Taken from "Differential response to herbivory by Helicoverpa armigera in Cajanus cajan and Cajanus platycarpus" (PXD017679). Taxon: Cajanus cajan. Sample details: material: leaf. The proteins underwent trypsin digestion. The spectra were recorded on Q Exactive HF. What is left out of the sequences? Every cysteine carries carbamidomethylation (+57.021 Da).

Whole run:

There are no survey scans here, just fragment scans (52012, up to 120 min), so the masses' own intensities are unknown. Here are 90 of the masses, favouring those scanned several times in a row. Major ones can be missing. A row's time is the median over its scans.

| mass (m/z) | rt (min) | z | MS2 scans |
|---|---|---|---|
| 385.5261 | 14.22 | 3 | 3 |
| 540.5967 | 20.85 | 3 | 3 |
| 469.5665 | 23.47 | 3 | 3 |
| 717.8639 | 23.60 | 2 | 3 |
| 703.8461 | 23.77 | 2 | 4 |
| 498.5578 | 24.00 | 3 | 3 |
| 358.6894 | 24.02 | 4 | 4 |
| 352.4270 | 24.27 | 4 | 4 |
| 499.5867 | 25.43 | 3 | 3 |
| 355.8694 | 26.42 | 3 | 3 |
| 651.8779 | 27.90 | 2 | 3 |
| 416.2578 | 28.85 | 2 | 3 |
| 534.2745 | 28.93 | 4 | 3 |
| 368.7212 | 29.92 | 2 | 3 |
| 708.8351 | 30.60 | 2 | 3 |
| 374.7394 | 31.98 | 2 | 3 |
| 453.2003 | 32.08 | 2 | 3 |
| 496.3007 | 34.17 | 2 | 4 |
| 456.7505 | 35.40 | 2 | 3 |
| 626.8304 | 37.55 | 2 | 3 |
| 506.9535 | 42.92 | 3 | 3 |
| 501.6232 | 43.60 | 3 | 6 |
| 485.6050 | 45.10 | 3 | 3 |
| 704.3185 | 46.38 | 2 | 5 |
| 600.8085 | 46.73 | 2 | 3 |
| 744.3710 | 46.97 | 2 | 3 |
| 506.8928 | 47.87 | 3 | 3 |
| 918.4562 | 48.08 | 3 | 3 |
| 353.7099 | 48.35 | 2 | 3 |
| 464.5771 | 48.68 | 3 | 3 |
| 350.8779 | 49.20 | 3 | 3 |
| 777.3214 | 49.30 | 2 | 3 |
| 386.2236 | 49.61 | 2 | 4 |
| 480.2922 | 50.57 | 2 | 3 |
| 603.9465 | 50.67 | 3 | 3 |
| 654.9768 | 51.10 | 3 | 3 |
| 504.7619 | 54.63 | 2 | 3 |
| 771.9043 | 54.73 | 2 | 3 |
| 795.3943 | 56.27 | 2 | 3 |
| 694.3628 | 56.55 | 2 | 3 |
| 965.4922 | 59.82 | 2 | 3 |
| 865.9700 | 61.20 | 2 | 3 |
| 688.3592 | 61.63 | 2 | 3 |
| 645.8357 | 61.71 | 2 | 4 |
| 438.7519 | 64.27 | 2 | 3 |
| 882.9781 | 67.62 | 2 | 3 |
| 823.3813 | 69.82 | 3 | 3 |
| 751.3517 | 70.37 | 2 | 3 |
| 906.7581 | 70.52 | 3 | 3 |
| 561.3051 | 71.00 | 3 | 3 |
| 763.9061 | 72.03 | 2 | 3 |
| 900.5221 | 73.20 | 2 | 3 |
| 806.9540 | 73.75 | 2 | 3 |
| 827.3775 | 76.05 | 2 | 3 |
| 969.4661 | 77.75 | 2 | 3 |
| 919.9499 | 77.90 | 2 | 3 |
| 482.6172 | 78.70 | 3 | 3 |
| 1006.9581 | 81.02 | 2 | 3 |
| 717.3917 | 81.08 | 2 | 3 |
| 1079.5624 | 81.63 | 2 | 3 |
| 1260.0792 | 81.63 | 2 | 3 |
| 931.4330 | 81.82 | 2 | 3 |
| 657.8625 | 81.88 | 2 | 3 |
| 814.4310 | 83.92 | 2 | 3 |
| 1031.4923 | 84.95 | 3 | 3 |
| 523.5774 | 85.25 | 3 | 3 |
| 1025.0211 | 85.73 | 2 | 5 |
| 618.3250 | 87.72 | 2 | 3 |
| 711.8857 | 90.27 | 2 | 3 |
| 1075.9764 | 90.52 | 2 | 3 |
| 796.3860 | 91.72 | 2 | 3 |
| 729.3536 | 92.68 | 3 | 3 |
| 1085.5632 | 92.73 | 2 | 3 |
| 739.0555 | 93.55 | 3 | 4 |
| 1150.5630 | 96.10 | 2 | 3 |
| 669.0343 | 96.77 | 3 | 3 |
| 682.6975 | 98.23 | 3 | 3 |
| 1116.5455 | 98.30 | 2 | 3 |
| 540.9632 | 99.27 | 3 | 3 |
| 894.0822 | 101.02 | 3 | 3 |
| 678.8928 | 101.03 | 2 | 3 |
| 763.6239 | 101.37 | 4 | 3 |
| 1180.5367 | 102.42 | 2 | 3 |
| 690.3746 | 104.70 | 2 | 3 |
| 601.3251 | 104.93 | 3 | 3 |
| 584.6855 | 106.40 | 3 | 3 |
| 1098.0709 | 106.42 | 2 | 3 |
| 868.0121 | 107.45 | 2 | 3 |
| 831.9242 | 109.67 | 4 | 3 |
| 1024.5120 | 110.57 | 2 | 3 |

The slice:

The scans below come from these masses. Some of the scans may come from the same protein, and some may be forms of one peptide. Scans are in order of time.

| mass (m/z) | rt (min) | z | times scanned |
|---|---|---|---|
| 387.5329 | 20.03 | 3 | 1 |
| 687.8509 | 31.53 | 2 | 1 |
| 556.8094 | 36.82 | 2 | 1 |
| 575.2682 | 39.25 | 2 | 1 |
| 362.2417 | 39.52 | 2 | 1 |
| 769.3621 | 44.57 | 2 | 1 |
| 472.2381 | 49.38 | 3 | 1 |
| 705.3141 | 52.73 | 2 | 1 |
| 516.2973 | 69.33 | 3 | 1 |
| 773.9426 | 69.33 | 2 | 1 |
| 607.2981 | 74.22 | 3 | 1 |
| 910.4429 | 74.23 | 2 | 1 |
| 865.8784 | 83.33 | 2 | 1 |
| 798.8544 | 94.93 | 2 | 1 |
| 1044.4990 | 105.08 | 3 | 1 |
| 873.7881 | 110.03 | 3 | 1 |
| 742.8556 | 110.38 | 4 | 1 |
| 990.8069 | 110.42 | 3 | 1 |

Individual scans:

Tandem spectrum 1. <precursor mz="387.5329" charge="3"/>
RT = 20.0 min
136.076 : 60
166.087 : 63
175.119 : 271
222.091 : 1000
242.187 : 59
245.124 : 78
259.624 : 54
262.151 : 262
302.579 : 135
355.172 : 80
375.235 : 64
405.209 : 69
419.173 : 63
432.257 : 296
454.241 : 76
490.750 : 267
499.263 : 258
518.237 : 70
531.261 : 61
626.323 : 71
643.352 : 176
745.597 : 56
Call: VM(+15.99)RDPNGISR, probability 99%
Matched peaks: 432.257 is y4, 175.119 is y1, 262.151 is y2, 499.263 is y9-CH4SO²⁺, 643.352 is y6, 245.124 is y2-NH3, 454.241 is b4-CH4SO, 626.323 is y6-NH3, 518.237 is b4, 375.235 is y3, 419.173 is int(M(+15.99)RD), 531.261 is y9²⁺, 259.624 is b4²⁺

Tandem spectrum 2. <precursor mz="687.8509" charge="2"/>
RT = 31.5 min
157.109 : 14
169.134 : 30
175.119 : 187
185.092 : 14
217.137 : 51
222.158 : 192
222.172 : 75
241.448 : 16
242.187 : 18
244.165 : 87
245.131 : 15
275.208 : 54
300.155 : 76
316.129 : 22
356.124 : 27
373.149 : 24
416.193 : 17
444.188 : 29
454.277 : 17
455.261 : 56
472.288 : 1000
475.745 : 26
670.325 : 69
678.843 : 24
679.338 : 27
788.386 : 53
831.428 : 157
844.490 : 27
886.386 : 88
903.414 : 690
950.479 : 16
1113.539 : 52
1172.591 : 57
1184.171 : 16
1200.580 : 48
Call: IMYSHRDPSIR, probability 90%
Matched peaks: 472.288 is y4, 903.414 is b7, 175.119 is y1, 886.386 is b7-NH3, 1172.591 is a10, 455.261 is y4-NH3, 788.386 is b6, 1113.539 is y9-NH3, 217.137 is a2, 1200.580 is b10, 679.338 is parent-NH3²⁺, 475.745 is y8-NH3²⁺, 678.843 is parent-H2O²⁺, 454.277 is y4-H2O, 950.479 is y8-NH3, 245.131 is b2, 157.109 is y1-H2O, 185.092 is int(PS)

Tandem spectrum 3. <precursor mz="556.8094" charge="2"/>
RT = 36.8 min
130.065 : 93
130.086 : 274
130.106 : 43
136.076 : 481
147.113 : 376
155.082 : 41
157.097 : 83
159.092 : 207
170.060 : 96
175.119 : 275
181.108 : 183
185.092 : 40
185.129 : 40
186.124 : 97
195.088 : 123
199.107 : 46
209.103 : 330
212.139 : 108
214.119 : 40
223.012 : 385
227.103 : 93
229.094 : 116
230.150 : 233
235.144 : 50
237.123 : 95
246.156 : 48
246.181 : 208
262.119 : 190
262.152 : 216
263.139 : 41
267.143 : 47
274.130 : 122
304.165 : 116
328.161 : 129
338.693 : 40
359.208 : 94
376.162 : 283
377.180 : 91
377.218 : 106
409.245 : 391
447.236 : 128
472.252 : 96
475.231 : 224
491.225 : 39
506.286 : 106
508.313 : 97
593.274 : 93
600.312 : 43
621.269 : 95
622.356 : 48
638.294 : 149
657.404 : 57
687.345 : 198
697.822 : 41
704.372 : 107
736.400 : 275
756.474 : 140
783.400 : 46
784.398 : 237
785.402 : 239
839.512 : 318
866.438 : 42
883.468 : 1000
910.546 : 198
Call: TKFNNVYVK, probability 99%
Matched peaks: 883.468 is y7, 136.076 is immonium Y, 409.245 is y3, 147.113 is y1, 376.162 is int(FNN), 736.400 is y6, 130.086 is y1-NH3, 230.150 is b2, 475.231 is int(FNNV), 246.181 is y2, 687.345 is b6-NH3, 262.119 is int(FN), 328.161 is int(NNV), 229.094 is int(NN), 212.139 is b2-H2O, 704.372 is b6, 506.286 is y8²⁺, 377.218 is b3, 186.124 is int(NV-CO), 508.313 is y4, 359.208 is b3-H2O, 377.180 is int(NVY), 235.144 is int(VY-CO), 622.356 is y5, 866.438 is y7-NH3, 263.139 is int(VY), 214.119 is int(NV), 491.225 is int(NNVY)
Apparently also in the isolation window: KVGPADGSAVPSGAPEAR [z=3] - 175.119 is y1, 246.156 is y2, 472.252 is y4, 600.312 is y6, 783.400 is b9, 784.398 is y8

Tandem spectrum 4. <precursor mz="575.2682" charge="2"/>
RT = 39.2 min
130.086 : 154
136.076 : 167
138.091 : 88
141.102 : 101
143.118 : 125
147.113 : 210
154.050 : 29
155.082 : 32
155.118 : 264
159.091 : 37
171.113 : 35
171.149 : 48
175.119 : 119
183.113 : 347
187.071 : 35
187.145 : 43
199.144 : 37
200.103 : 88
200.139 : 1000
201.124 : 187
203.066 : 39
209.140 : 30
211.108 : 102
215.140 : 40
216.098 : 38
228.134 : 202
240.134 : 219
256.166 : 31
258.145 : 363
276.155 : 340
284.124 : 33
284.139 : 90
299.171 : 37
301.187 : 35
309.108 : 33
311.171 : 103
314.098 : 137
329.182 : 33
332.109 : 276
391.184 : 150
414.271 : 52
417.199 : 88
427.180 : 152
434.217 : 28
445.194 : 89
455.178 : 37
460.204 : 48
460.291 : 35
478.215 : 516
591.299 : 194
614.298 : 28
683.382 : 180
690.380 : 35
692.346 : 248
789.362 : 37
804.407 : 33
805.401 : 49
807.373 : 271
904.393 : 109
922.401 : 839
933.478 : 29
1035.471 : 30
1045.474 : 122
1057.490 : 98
Call: NLDDTISDEK, probability 99%
Matched peaks: 200.139 is a2, 922.401 is y8, 478.215 is y4, 258.145 is y2-H2O, 183.113 is int(IS-H2O), 276.155 is y2, 332.109 is int(DDT), 807.373 is y7, 692.346 is y6, 147.113 is y1, 228.134 is b2, 591.299 is y5, 201.124 is int(IS), 130.086 is y1-NH3, 391.184 is y3, 314.098 is int(DDT-H2O), 904.393 is y8-H2O, 211.108 is b2-NH3, 445.194 is int(LDDT), 417.199 is int(DTIS), 460.204 is y4-H2O, 187.145 is int(TI-CO), 215.140 is int(TI), 203.066 is int(SD), 789.362 is y7-H2O

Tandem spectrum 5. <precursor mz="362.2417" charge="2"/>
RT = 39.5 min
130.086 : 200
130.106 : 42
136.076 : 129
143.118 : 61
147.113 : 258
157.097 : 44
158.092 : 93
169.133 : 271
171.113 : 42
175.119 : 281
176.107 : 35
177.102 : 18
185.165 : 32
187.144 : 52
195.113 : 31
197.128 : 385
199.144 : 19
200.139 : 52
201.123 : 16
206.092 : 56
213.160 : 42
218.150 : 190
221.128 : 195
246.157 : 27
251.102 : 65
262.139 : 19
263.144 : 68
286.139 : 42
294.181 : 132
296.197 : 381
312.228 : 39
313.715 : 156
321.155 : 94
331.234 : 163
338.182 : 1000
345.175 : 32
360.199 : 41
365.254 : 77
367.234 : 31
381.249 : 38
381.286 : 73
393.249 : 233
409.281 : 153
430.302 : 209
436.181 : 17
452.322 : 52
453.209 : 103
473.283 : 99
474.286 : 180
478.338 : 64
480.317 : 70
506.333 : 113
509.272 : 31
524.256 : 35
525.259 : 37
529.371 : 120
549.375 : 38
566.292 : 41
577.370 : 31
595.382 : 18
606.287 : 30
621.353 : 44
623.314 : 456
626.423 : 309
Call: VVLPPAK, probability 40%
Matched peaks: 147.113 is y1, 130.086 is y1-NH3, 218.150 is y2, 409.281 is b4, 506.333 is b5, 381.286 is a4, 478.338 is a5, 200.139 is y2-H2O, 312.228 is b3, 549.375 is a6, 577.370 is b6, 199.144 is b2, 201.123 is y2-NH3

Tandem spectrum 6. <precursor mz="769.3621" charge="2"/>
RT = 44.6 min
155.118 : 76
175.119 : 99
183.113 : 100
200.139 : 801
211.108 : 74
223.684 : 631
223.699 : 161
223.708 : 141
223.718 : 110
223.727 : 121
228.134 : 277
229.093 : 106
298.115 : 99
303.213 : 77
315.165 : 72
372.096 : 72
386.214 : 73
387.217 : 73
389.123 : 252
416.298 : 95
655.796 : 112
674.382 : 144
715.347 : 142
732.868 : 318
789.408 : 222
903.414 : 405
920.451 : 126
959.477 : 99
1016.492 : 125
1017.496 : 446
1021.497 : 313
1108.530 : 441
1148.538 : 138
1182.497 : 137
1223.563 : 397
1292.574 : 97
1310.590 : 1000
Call: NLSDSTMDEELRK, probability 99%
Matched peaks: 1310.590 is y11, 200.139 is a2, 1108.530 is y9, 903.414 is y7-NH3, 1223.563 is y10, 1021.497 is y8, 228.134 is b2, 789.408 is y6, 674.382 is y5, 920.451 is y7, 655.796 is y11²⁺, 1292.574 is y11-H2O, 416.298 is y3, 303.213 is y2, 211.108 is b2-NH3, 315.165 is b3

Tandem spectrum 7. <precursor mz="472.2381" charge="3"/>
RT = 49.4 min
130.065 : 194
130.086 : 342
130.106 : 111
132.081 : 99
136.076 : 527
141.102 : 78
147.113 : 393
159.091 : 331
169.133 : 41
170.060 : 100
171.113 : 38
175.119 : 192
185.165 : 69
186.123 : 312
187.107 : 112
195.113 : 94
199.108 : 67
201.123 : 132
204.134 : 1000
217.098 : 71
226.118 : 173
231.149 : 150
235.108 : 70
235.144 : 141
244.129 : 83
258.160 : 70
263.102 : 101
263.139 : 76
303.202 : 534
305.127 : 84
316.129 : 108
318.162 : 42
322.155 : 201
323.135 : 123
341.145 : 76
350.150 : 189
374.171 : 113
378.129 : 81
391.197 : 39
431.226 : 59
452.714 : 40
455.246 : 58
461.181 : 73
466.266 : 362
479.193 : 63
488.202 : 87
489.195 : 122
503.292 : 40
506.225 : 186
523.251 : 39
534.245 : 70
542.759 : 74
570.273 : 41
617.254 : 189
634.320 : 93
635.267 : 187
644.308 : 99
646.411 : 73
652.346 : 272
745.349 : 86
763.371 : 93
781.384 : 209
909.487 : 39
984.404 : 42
Call: KFDDKEWYVGK, probability 99%
Matched peaks: 204.134 is y2, 303.202 is y3, 136.076 is immonium Y, 147.113 is y1, 466.266 is y4, 130.086 is y1-NH3, 159.091 is immonium W, 186.123 is y2-H2O, 652.346 is y5, 781.384 is y6, 322.155 is int(WY-CO), 350.150 is int(WY), 506.225 is b4, 235.144 is int(YV-CO), 489.195 is b4-NH3, 374.171 is b3-NH3, 187.107 is y2-NH3, 316.129 is int(EW), 263.102 is int(FD), 634.320 is b5, 488.202 is int(DDKE), 745.349 is b6-H2O, 244.129 is int(DK), 378.129 is int(FDD), 263.139 is int(YV), 461.181 is int(EWY-H2O), 258.160 is b2-H2O, 235.108 is int(FD-CO), 479.193 is int(EWY), 455.246 is y7²⁺, 318.162 is y5-NH3²⁺, 570.273 is y9²⁺, 391.197 is b3, 909.487 is y7

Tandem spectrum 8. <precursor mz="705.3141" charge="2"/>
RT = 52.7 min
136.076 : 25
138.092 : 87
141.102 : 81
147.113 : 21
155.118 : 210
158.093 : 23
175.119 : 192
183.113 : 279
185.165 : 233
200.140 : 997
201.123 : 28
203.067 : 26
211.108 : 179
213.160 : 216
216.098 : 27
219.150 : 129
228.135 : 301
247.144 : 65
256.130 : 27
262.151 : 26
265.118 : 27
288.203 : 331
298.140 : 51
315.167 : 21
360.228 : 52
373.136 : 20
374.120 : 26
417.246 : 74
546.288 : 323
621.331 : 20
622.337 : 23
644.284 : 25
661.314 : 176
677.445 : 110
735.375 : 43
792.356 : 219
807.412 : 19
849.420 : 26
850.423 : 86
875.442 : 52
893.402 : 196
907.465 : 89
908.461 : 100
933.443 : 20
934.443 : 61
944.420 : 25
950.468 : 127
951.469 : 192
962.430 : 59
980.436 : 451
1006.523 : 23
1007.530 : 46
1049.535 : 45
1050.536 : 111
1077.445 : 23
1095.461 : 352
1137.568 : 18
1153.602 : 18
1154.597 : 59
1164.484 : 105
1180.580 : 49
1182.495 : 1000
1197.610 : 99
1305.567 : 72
Relative to scan 6, the neutral mass is about 128.10 Da lighter. Shared peaks include scan 6's b2 and b3. Shifted by that mass: that scan's y2 to 175.119 (y1 here), y3 to 288.203 (y2 here), y5 to 546.288 (y4 here), y6 to 661.314 (y5 here), y7 to 792.356 (y6 here).
Call: NLSDSTMDEELR, probability 99%
Matched peaks: 1182.495 is y10, 200.140 is a2, 980.436 is y8, 1095.461 is y9, 288.203 is y2, 546.288 is y4, 228.135 is b2, 183.113 is int(LS-H2O), 792.356 is y6, 893.402 is y7, 175.119 is y1, 211.108 is b2-NH3, 661.314 is y5, 1164.484 is y10-H2O, 417.246 is y3, 962.430 is y8-H2O, 298.140 is b3-NH3, 201.123 is int(LS), 203.067 is int(SD), 374.120 is int(DEE), 644.284 is y5-NH3, 158.093 is y1-NH3, 1077.445 is y9-H2O, 315.167 is b3

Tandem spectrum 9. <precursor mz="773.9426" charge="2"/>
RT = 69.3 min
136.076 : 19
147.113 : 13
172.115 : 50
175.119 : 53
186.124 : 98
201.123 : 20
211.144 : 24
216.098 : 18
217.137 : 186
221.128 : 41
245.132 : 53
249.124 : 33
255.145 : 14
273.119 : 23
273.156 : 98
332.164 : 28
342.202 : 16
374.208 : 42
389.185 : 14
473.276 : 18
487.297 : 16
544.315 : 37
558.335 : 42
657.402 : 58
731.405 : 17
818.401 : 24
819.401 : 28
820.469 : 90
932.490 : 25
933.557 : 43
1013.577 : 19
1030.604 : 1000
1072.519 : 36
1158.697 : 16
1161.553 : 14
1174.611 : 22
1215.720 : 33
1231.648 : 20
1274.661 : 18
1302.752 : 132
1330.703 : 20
Call: MISGKPLYVALAQR, probability 99%
Matched peaks: 1030.604 is y9, 217.137 is a2, 1302.752 is y12, 273.156 is int(SGK), 186.124 is int(GK), 820.469 is y7, 657.402 is y6, 175.119 is y1, 245.132 is b2, 933.557 is y8, 558.335 is y5, 374.208 is int(PLY), 544.315 is int(PLYVA), 1215.720 is y11, 332.164 is b3, 211.144 is int(PL), 201.123 is int(IS), 136.076 is immonium Y, 1013.577 is y9-NH3, 473.276 is int(PLYV), 487.297 is y4, 1158.697 is y10, 255.145 is int(SGK-H2O), 389.185 is b4

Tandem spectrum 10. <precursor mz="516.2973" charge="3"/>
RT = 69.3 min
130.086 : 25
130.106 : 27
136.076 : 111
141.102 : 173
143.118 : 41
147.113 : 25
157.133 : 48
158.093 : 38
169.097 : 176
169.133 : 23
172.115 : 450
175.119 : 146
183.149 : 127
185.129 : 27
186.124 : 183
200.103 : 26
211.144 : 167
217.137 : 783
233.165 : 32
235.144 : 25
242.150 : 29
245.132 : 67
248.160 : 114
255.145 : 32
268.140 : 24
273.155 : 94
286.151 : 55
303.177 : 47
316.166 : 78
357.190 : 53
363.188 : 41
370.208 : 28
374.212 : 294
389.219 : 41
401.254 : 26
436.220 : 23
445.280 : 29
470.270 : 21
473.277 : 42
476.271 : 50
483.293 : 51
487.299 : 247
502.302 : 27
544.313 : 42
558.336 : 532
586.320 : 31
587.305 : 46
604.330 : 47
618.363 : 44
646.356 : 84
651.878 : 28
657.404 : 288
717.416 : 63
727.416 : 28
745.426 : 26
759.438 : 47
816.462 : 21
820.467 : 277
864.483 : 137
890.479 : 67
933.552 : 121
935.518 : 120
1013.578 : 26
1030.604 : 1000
Same neutral mass as scan 9, at another charge and at about the same time. Recurring here: scan 9's b2, y1, y4, y5, y6, y7, y8 and y9.
Call: MISGKPLYVALAQR, probability 99%
Matched peaks: 1030.604 is y9, 217.137 is a2, 558.336 is y5, 374.212 is y3, 657.404 is y6, 820.467 is y7, 487.299 is y4, 186.124 is int(GK), 211.144 is int(PL), 175.119 is y1, 183.149 is int(PL-CO), 933.552 is y8, 136.076 is immonium Y, 273.155 is int(SGK), 890.479 is b8, 245.132 is b2, 286.151 is y2-NH3, 357.190 is y3-NH3, 157.133 is int(AL-CO), 303.177 is y2, 473.277 is int(PLYV), 544.313 is int(PLYVA), 158.093 is y1-NH3, 255.145 is int(SGK-H2O), 651.878 is y12²⁺, 727.416 is b7, 370.208 is int(SGKP), 185.129 is int(AL), 502.302 is int(KPLY), 1013.578 is y9-NH3, 200.103 is int(AQ), 470.270 is y4-NH3

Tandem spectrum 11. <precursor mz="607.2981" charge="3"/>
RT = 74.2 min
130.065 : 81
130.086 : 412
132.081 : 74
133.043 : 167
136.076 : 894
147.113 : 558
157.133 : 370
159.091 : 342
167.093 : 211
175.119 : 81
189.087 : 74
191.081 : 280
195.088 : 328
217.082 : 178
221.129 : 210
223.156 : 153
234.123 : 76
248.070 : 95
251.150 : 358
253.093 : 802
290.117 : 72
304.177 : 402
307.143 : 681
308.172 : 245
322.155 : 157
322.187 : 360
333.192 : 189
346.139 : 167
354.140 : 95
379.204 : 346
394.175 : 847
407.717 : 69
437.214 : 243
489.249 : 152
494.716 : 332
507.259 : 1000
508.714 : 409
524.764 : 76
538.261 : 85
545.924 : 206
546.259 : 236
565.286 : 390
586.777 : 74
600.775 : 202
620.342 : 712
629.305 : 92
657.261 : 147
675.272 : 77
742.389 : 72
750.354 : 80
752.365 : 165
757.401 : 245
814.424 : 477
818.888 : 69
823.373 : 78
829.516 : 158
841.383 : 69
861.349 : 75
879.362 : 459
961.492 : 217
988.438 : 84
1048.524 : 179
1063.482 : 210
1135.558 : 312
Call: ALHDTFSSFGHILSCK, probability 99%
Matched peaks: 507.259 is y4, 394.175 is y3, 253.093 is int(HD), 620.342 is y5, 307.143 is y2, 147.113 is y1, 814.424 is y7, 130.086 is y1-NH3, 304.177 is b3-H2O, 157.133 is a2, 322.187 is b3, 251.150 is int(LH), 379.204 is y6²⁺, 195.088 is int(GH), 1135.558 is y10, 757.401 is y6, 308.172 is int(GHI), 437.214 is b4, 546.259 is y14³⁺ 13C, 961.492 is y8, 167.093 is int(GH-CO), 1063.482 is b10, 545.924 is y14³⁺, 600.775 is b11²⁺, 1048.524 is y9, 217.082 is int(DT), 133.043 is immonium C(cam), 223.156 is int(LH-CO), 489.249 is y4-H2O, 248.070 is int(SC), 354.140 is int(HDT), 538.261 is b5, 524.764 is y9²⁺, 189.087 is int(DT-CO), 290.117 is y2-NH3, 407.717 is y7²⁺, 841.383 is b8-H2O

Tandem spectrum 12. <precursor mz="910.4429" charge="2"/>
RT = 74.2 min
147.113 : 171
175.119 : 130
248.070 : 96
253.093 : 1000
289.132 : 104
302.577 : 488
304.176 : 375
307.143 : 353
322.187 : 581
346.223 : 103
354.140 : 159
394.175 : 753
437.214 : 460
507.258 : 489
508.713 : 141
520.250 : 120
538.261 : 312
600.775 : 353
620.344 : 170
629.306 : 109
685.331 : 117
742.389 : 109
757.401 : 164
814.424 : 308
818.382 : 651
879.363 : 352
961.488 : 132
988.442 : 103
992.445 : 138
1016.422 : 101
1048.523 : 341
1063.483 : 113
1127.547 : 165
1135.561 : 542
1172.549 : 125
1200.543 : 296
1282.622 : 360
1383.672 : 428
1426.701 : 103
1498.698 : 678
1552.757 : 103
The same neutral mass as scan 11, in a different charge state and at about the same time. Recurring here: that scan's y3, y4, y5, y6, y7, y8, y9 and y10.
Call: ALHDTFSSFGHILSCK, probability 99%
Matched peaks: 253.093 is int(HD), 394.175 is y3, 1498.698 is y13, 818.382 is y14²⁺, 322.187 is b3, 1135.561 is y10, 507.258 is y4, 437.214 is b4, 1383.672 is y12, 304.176 is b3-H2O, 1282.622 is y11, 600.775 is b11²⁺, 307.143 is y2, 1048.523 is y9, 538.261 is b5, 814.424 is y7, 1200.543 is b11, 147.113 is y1, 620.344 is y5, 757.401 is y6, 354.140 is int(HDT), 961.488 is y8, 1172.549 is a11, 520.250 is b5-H2O, 685.331 is b6, 1063.483 is b10, 289.132 is y2-H2O, 988.442 is b9-H2O, 1426.701 is b13, 248.070 is int(SC)

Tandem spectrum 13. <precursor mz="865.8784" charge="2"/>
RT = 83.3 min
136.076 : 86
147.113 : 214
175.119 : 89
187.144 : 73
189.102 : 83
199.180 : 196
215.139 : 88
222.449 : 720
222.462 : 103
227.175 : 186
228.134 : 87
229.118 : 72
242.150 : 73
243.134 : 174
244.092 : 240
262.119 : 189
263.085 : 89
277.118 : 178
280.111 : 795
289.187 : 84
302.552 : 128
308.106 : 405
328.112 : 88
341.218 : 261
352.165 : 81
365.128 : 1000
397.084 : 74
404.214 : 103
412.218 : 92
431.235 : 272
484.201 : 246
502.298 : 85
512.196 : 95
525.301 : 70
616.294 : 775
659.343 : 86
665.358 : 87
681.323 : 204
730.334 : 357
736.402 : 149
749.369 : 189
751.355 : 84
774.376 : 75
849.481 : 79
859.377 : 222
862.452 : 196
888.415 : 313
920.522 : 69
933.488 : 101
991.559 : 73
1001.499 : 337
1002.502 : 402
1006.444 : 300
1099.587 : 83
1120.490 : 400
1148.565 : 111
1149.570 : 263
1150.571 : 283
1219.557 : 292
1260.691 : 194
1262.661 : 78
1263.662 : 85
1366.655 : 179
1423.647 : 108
Call: CFGFVNFENPDDAAK, probability 99%
Matched peaks: 365.128 is b3, 280.111 is a2, 616.294 is y6, 308.106 is b2, 1120.490 is y10, 730.334 is y7, 1006.444 is y9, 1219.557 is y11, 484.201 is a4, 859.377 is y8, 147.113 is y1, 1423.647 is y13, 404.214 is y4, 512.196 is b4, 328.112 is int(PDD), 289.187 is y3, 352.165 is int(FGF)

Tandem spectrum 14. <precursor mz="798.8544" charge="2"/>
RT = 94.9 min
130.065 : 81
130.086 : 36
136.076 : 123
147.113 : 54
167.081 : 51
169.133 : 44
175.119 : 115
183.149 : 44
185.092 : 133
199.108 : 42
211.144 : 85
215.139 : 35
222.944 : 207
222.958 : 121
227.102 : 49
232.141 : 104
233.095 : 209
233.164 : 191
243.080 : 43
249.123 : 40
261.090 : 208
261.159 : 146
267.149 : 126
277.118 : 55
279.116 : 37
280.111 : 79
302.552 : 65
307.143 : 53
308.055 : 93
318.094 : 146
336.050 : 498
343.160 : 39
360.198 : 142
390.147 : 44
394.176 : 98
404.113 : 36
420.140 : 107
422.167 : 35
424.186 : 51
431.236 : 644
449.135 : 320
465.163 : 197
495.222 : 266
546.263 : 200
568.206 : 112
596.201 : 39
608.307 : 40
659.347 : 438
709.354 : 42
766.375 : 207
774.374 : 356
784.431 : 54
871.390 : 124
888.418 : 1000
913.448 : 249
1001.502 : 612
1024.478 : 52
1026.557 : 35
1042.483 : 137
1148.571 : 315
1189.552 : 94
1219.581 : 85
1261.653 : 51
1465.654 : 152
Call: EMFFEFGTITSCK, probability 99%
Matched peaks: 495.222 is y4, 913.448 is y8, 233.095 is a2, 261.090 is b2, 766.375 is y7, 1042.483 is y9, 394.176 is y3, 1189.552 is y10, 147.113 is y1, 307.143 is y2, 1024.478 is y9-H2O, 390.147 is b3-H2O, 243.080 is b2-H2O, 709.354 is y6, 608.307 is y5, 130.086 is y1-NH3

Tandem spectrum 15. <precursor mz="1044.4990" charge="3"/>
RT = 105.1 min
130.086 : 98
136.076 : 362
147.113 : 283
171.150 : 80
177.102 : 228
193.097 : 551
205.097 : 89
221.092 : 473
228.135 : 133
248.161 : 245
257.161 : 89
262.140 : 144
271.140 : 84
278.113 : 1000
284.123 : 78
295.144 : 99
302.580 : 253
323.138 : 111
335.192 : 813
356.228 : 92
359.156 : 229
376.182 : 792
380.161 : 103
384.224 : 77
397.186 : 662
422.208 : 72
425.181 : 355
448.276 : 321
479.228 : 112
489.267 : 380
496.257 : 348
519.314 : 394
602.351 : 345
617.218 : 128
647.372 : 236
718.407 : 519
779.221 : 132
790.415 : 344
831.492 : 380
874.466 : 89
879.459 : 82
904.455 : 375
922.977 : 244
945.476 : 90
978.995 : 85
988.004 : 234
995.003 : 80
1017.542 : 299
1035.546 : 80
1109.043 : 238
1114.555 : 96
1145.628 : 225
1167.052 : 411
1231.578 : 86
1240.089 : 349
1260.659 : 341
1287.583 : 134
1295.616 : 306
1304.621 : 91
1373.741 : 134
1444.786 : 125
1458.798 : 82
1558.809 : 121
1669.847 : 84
Call: GYGFVQFDNEESAQNAIDKLNGMLINDK at M+1, probability 99%
Matched peaks: 278.113 is b3, 376.182 is y3, 397.186 is a4, 193.097 is a2, 221.092 is b2, 489.267 is y4, 904.455 is y8, 136.076 is immonium Y, 425.181 is b4, 1240.089 is y22²⁺, 602.351 is y5, 790.415 is y7, 1260.659 is y11, 1295.616 is y23-NH3²⁺, 1017.542 is y9, 147.113 is y1, 922.977 is y17²⁺, 1109.043 is y20²⁺, 359.156 is y3-NH3, 177.102 is int(GF-CO), 1145.628 is y10, 262.140 is y2, 1373.741 is y12, 228.135 is int(VQ), 1444.786 is y13, 1558.809 is y14, 130.086 is y1-NH3, 356.228 is int(KLN), 205.097 is int(GF), 1231.578 is y22-NH3²⁺, 978.995 is y18-NH3²⁺, 1669.847 is y15-NH3, 879.459 is y16²⁺

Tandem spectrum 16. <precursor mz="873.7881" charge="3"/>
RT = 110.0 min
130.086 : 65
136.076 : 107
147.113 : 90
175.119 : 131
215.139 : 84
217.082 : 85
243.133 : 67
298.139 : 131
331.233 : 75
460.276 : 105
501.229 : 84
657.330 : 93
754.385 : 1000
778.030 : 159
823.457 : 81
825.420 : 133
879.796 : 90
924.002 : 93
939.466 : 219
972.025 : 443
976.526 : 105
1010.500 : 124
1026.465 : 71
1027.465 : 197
Call: DTVGQPMPIQALATALANAPPEQQR at M+2, probability 90%
Matched peaks: 754.385 is y6, 939.466 is b9, 825.420 is y7, 298.139 is b3-H2O, 175.119 is y1, 1010.500 is y9, 657.330 is y5, 217.082 is b2, 501.229 is b5

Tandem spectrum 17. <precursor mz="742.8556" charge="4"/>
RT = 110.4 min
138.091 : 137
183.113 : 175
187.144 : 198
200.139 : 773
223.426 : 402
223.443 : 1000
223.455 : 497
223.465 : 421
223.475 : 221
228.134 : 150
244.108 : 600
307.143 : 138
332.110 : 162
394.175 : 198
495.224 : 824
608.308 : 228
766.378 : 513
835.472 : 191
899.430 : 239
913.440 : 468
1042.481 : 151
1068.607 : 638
Against scan 14, this peptide measures about 1371.70 Da heavier. Shared peaks include scan 14's y2, y3, y4, y5, y7, y8 and y9.
Call: NLDDTISDEKLKEMFFEFGTITSCK, probability 90%
Matched peaks: 495.224 is y4, 200.139 is a2, 766.378 is y7, 913.440 is y8, 608.308 is y5, 394.175 is y3, 332.110 is int(DDT), 1042.481 is y9, 228.134 is b2, 307.143 is y2

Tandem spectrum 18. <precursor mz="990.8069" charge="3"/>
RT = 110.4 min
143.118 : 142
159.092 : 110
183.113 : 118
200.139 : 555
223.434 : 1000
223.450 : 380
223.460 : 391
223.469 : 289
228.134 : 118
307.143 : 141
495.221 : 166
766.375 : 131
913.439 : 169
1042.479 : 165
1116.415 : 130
Call: NLDDTISDEKLKEMFFEFGTITSCK at M+2, probability 90%
Matched peaks: 200.139 is a2, 913.439 is y8, 495.221 is y4, 1042.479 is y9, 307.143 is y2, 766.375 is y7, 228.134 is b2

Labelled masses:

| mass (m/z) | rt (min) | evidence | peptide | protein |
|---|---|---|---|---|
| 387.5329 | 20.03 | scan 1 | VM(+15.99)RDPNGISR | Polyadenylate-binding protein (A0A151S031) |
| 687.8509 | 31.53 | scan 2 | IMYSHRDPSIR | Polyadenylate-binding protein (A0A151S031) |
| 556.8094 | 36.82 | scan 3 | TKFNNVYVK | Polyadenylate-binding protein (A0A151S031) |
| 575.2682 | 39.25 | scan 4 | NLDDTISDEK | Polyadenylate-binding protein (A0A151S031) |
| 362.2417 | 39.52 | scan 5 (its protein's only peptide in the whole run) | VVLPPAK (only a guess) | RRM domain-containing protein (A0A151TVP5), if the peptide is right (rests on one peptide) |
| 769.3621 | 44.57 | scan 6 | NLSDSTMDEELRK | Polyadenylate-binding protein (A0A151S031) |
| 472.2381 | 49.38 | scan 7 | KFDDKEWYVGK | Polyadenylate-binding protein (A0A151S031) |
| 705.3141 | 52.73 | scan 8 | NLSDSTMDEELR | Polyadenylate-binding protein (A0A151S031) |
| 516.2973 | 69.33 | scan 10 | MISGKPLYVALAQR | Polyadenylate-binding protein (A0A151S031) |
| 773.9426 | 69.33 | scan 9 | MISGKPLYVALAQR | Polyadenylate-binding protein (A0A151S031) |
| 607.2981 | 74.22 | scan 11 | ALHDTFSSFGHILSCK | Polyadenylate-binding protein (A0A151S031) |
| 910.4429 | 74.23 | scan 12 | ALHDTFSSFGHILSCK | Polyadenylate-binding protein (A0A151S031) |
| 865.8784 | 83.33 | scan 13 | CFGFVNFENPDDAAK | Polyadenylate-binding protein (A0A151S031) |
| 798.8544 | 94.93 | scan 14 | EMFFEFGTITSCK | Polyadenylate-binding protein (A0A151S031) |
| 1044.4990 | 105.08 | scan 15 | GYGFVQFDNEESAQNAIDKLNGMLINDK at M+1 | Polyadenylate-binding protein (A0A151S031) |
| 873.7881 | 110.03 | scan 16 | DTVGQPMPIQALATALANAPPEQQR at M+2 | Polyadenylate-binding protein (A0A151S031) |
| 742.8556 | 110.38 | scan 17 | NLDDTISDEKLKEMFFEFGTITSCK | Polyadenylate-binding protein (A0A151S031) |
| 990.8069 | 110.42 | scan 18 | NLDDTISDEKLKEMFFEFGTITSCK at M+2 | Polyadenylate-binding protein (A0A151S031) |

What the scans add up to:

- Scans 1, 2, 3, 4, 6, 7, 8, 9, 10, 11, 12, 13, 14, 15, 16, 17 and 18: 14 peptides of Polyadenylate-binding protein (KK1_030175, A0A151S031). These scans cover residues 105-115, 135-150, 161-188, 208-229, 252-266, 275-285, 320-354, 378-391 and 547-571 of its 652 residues.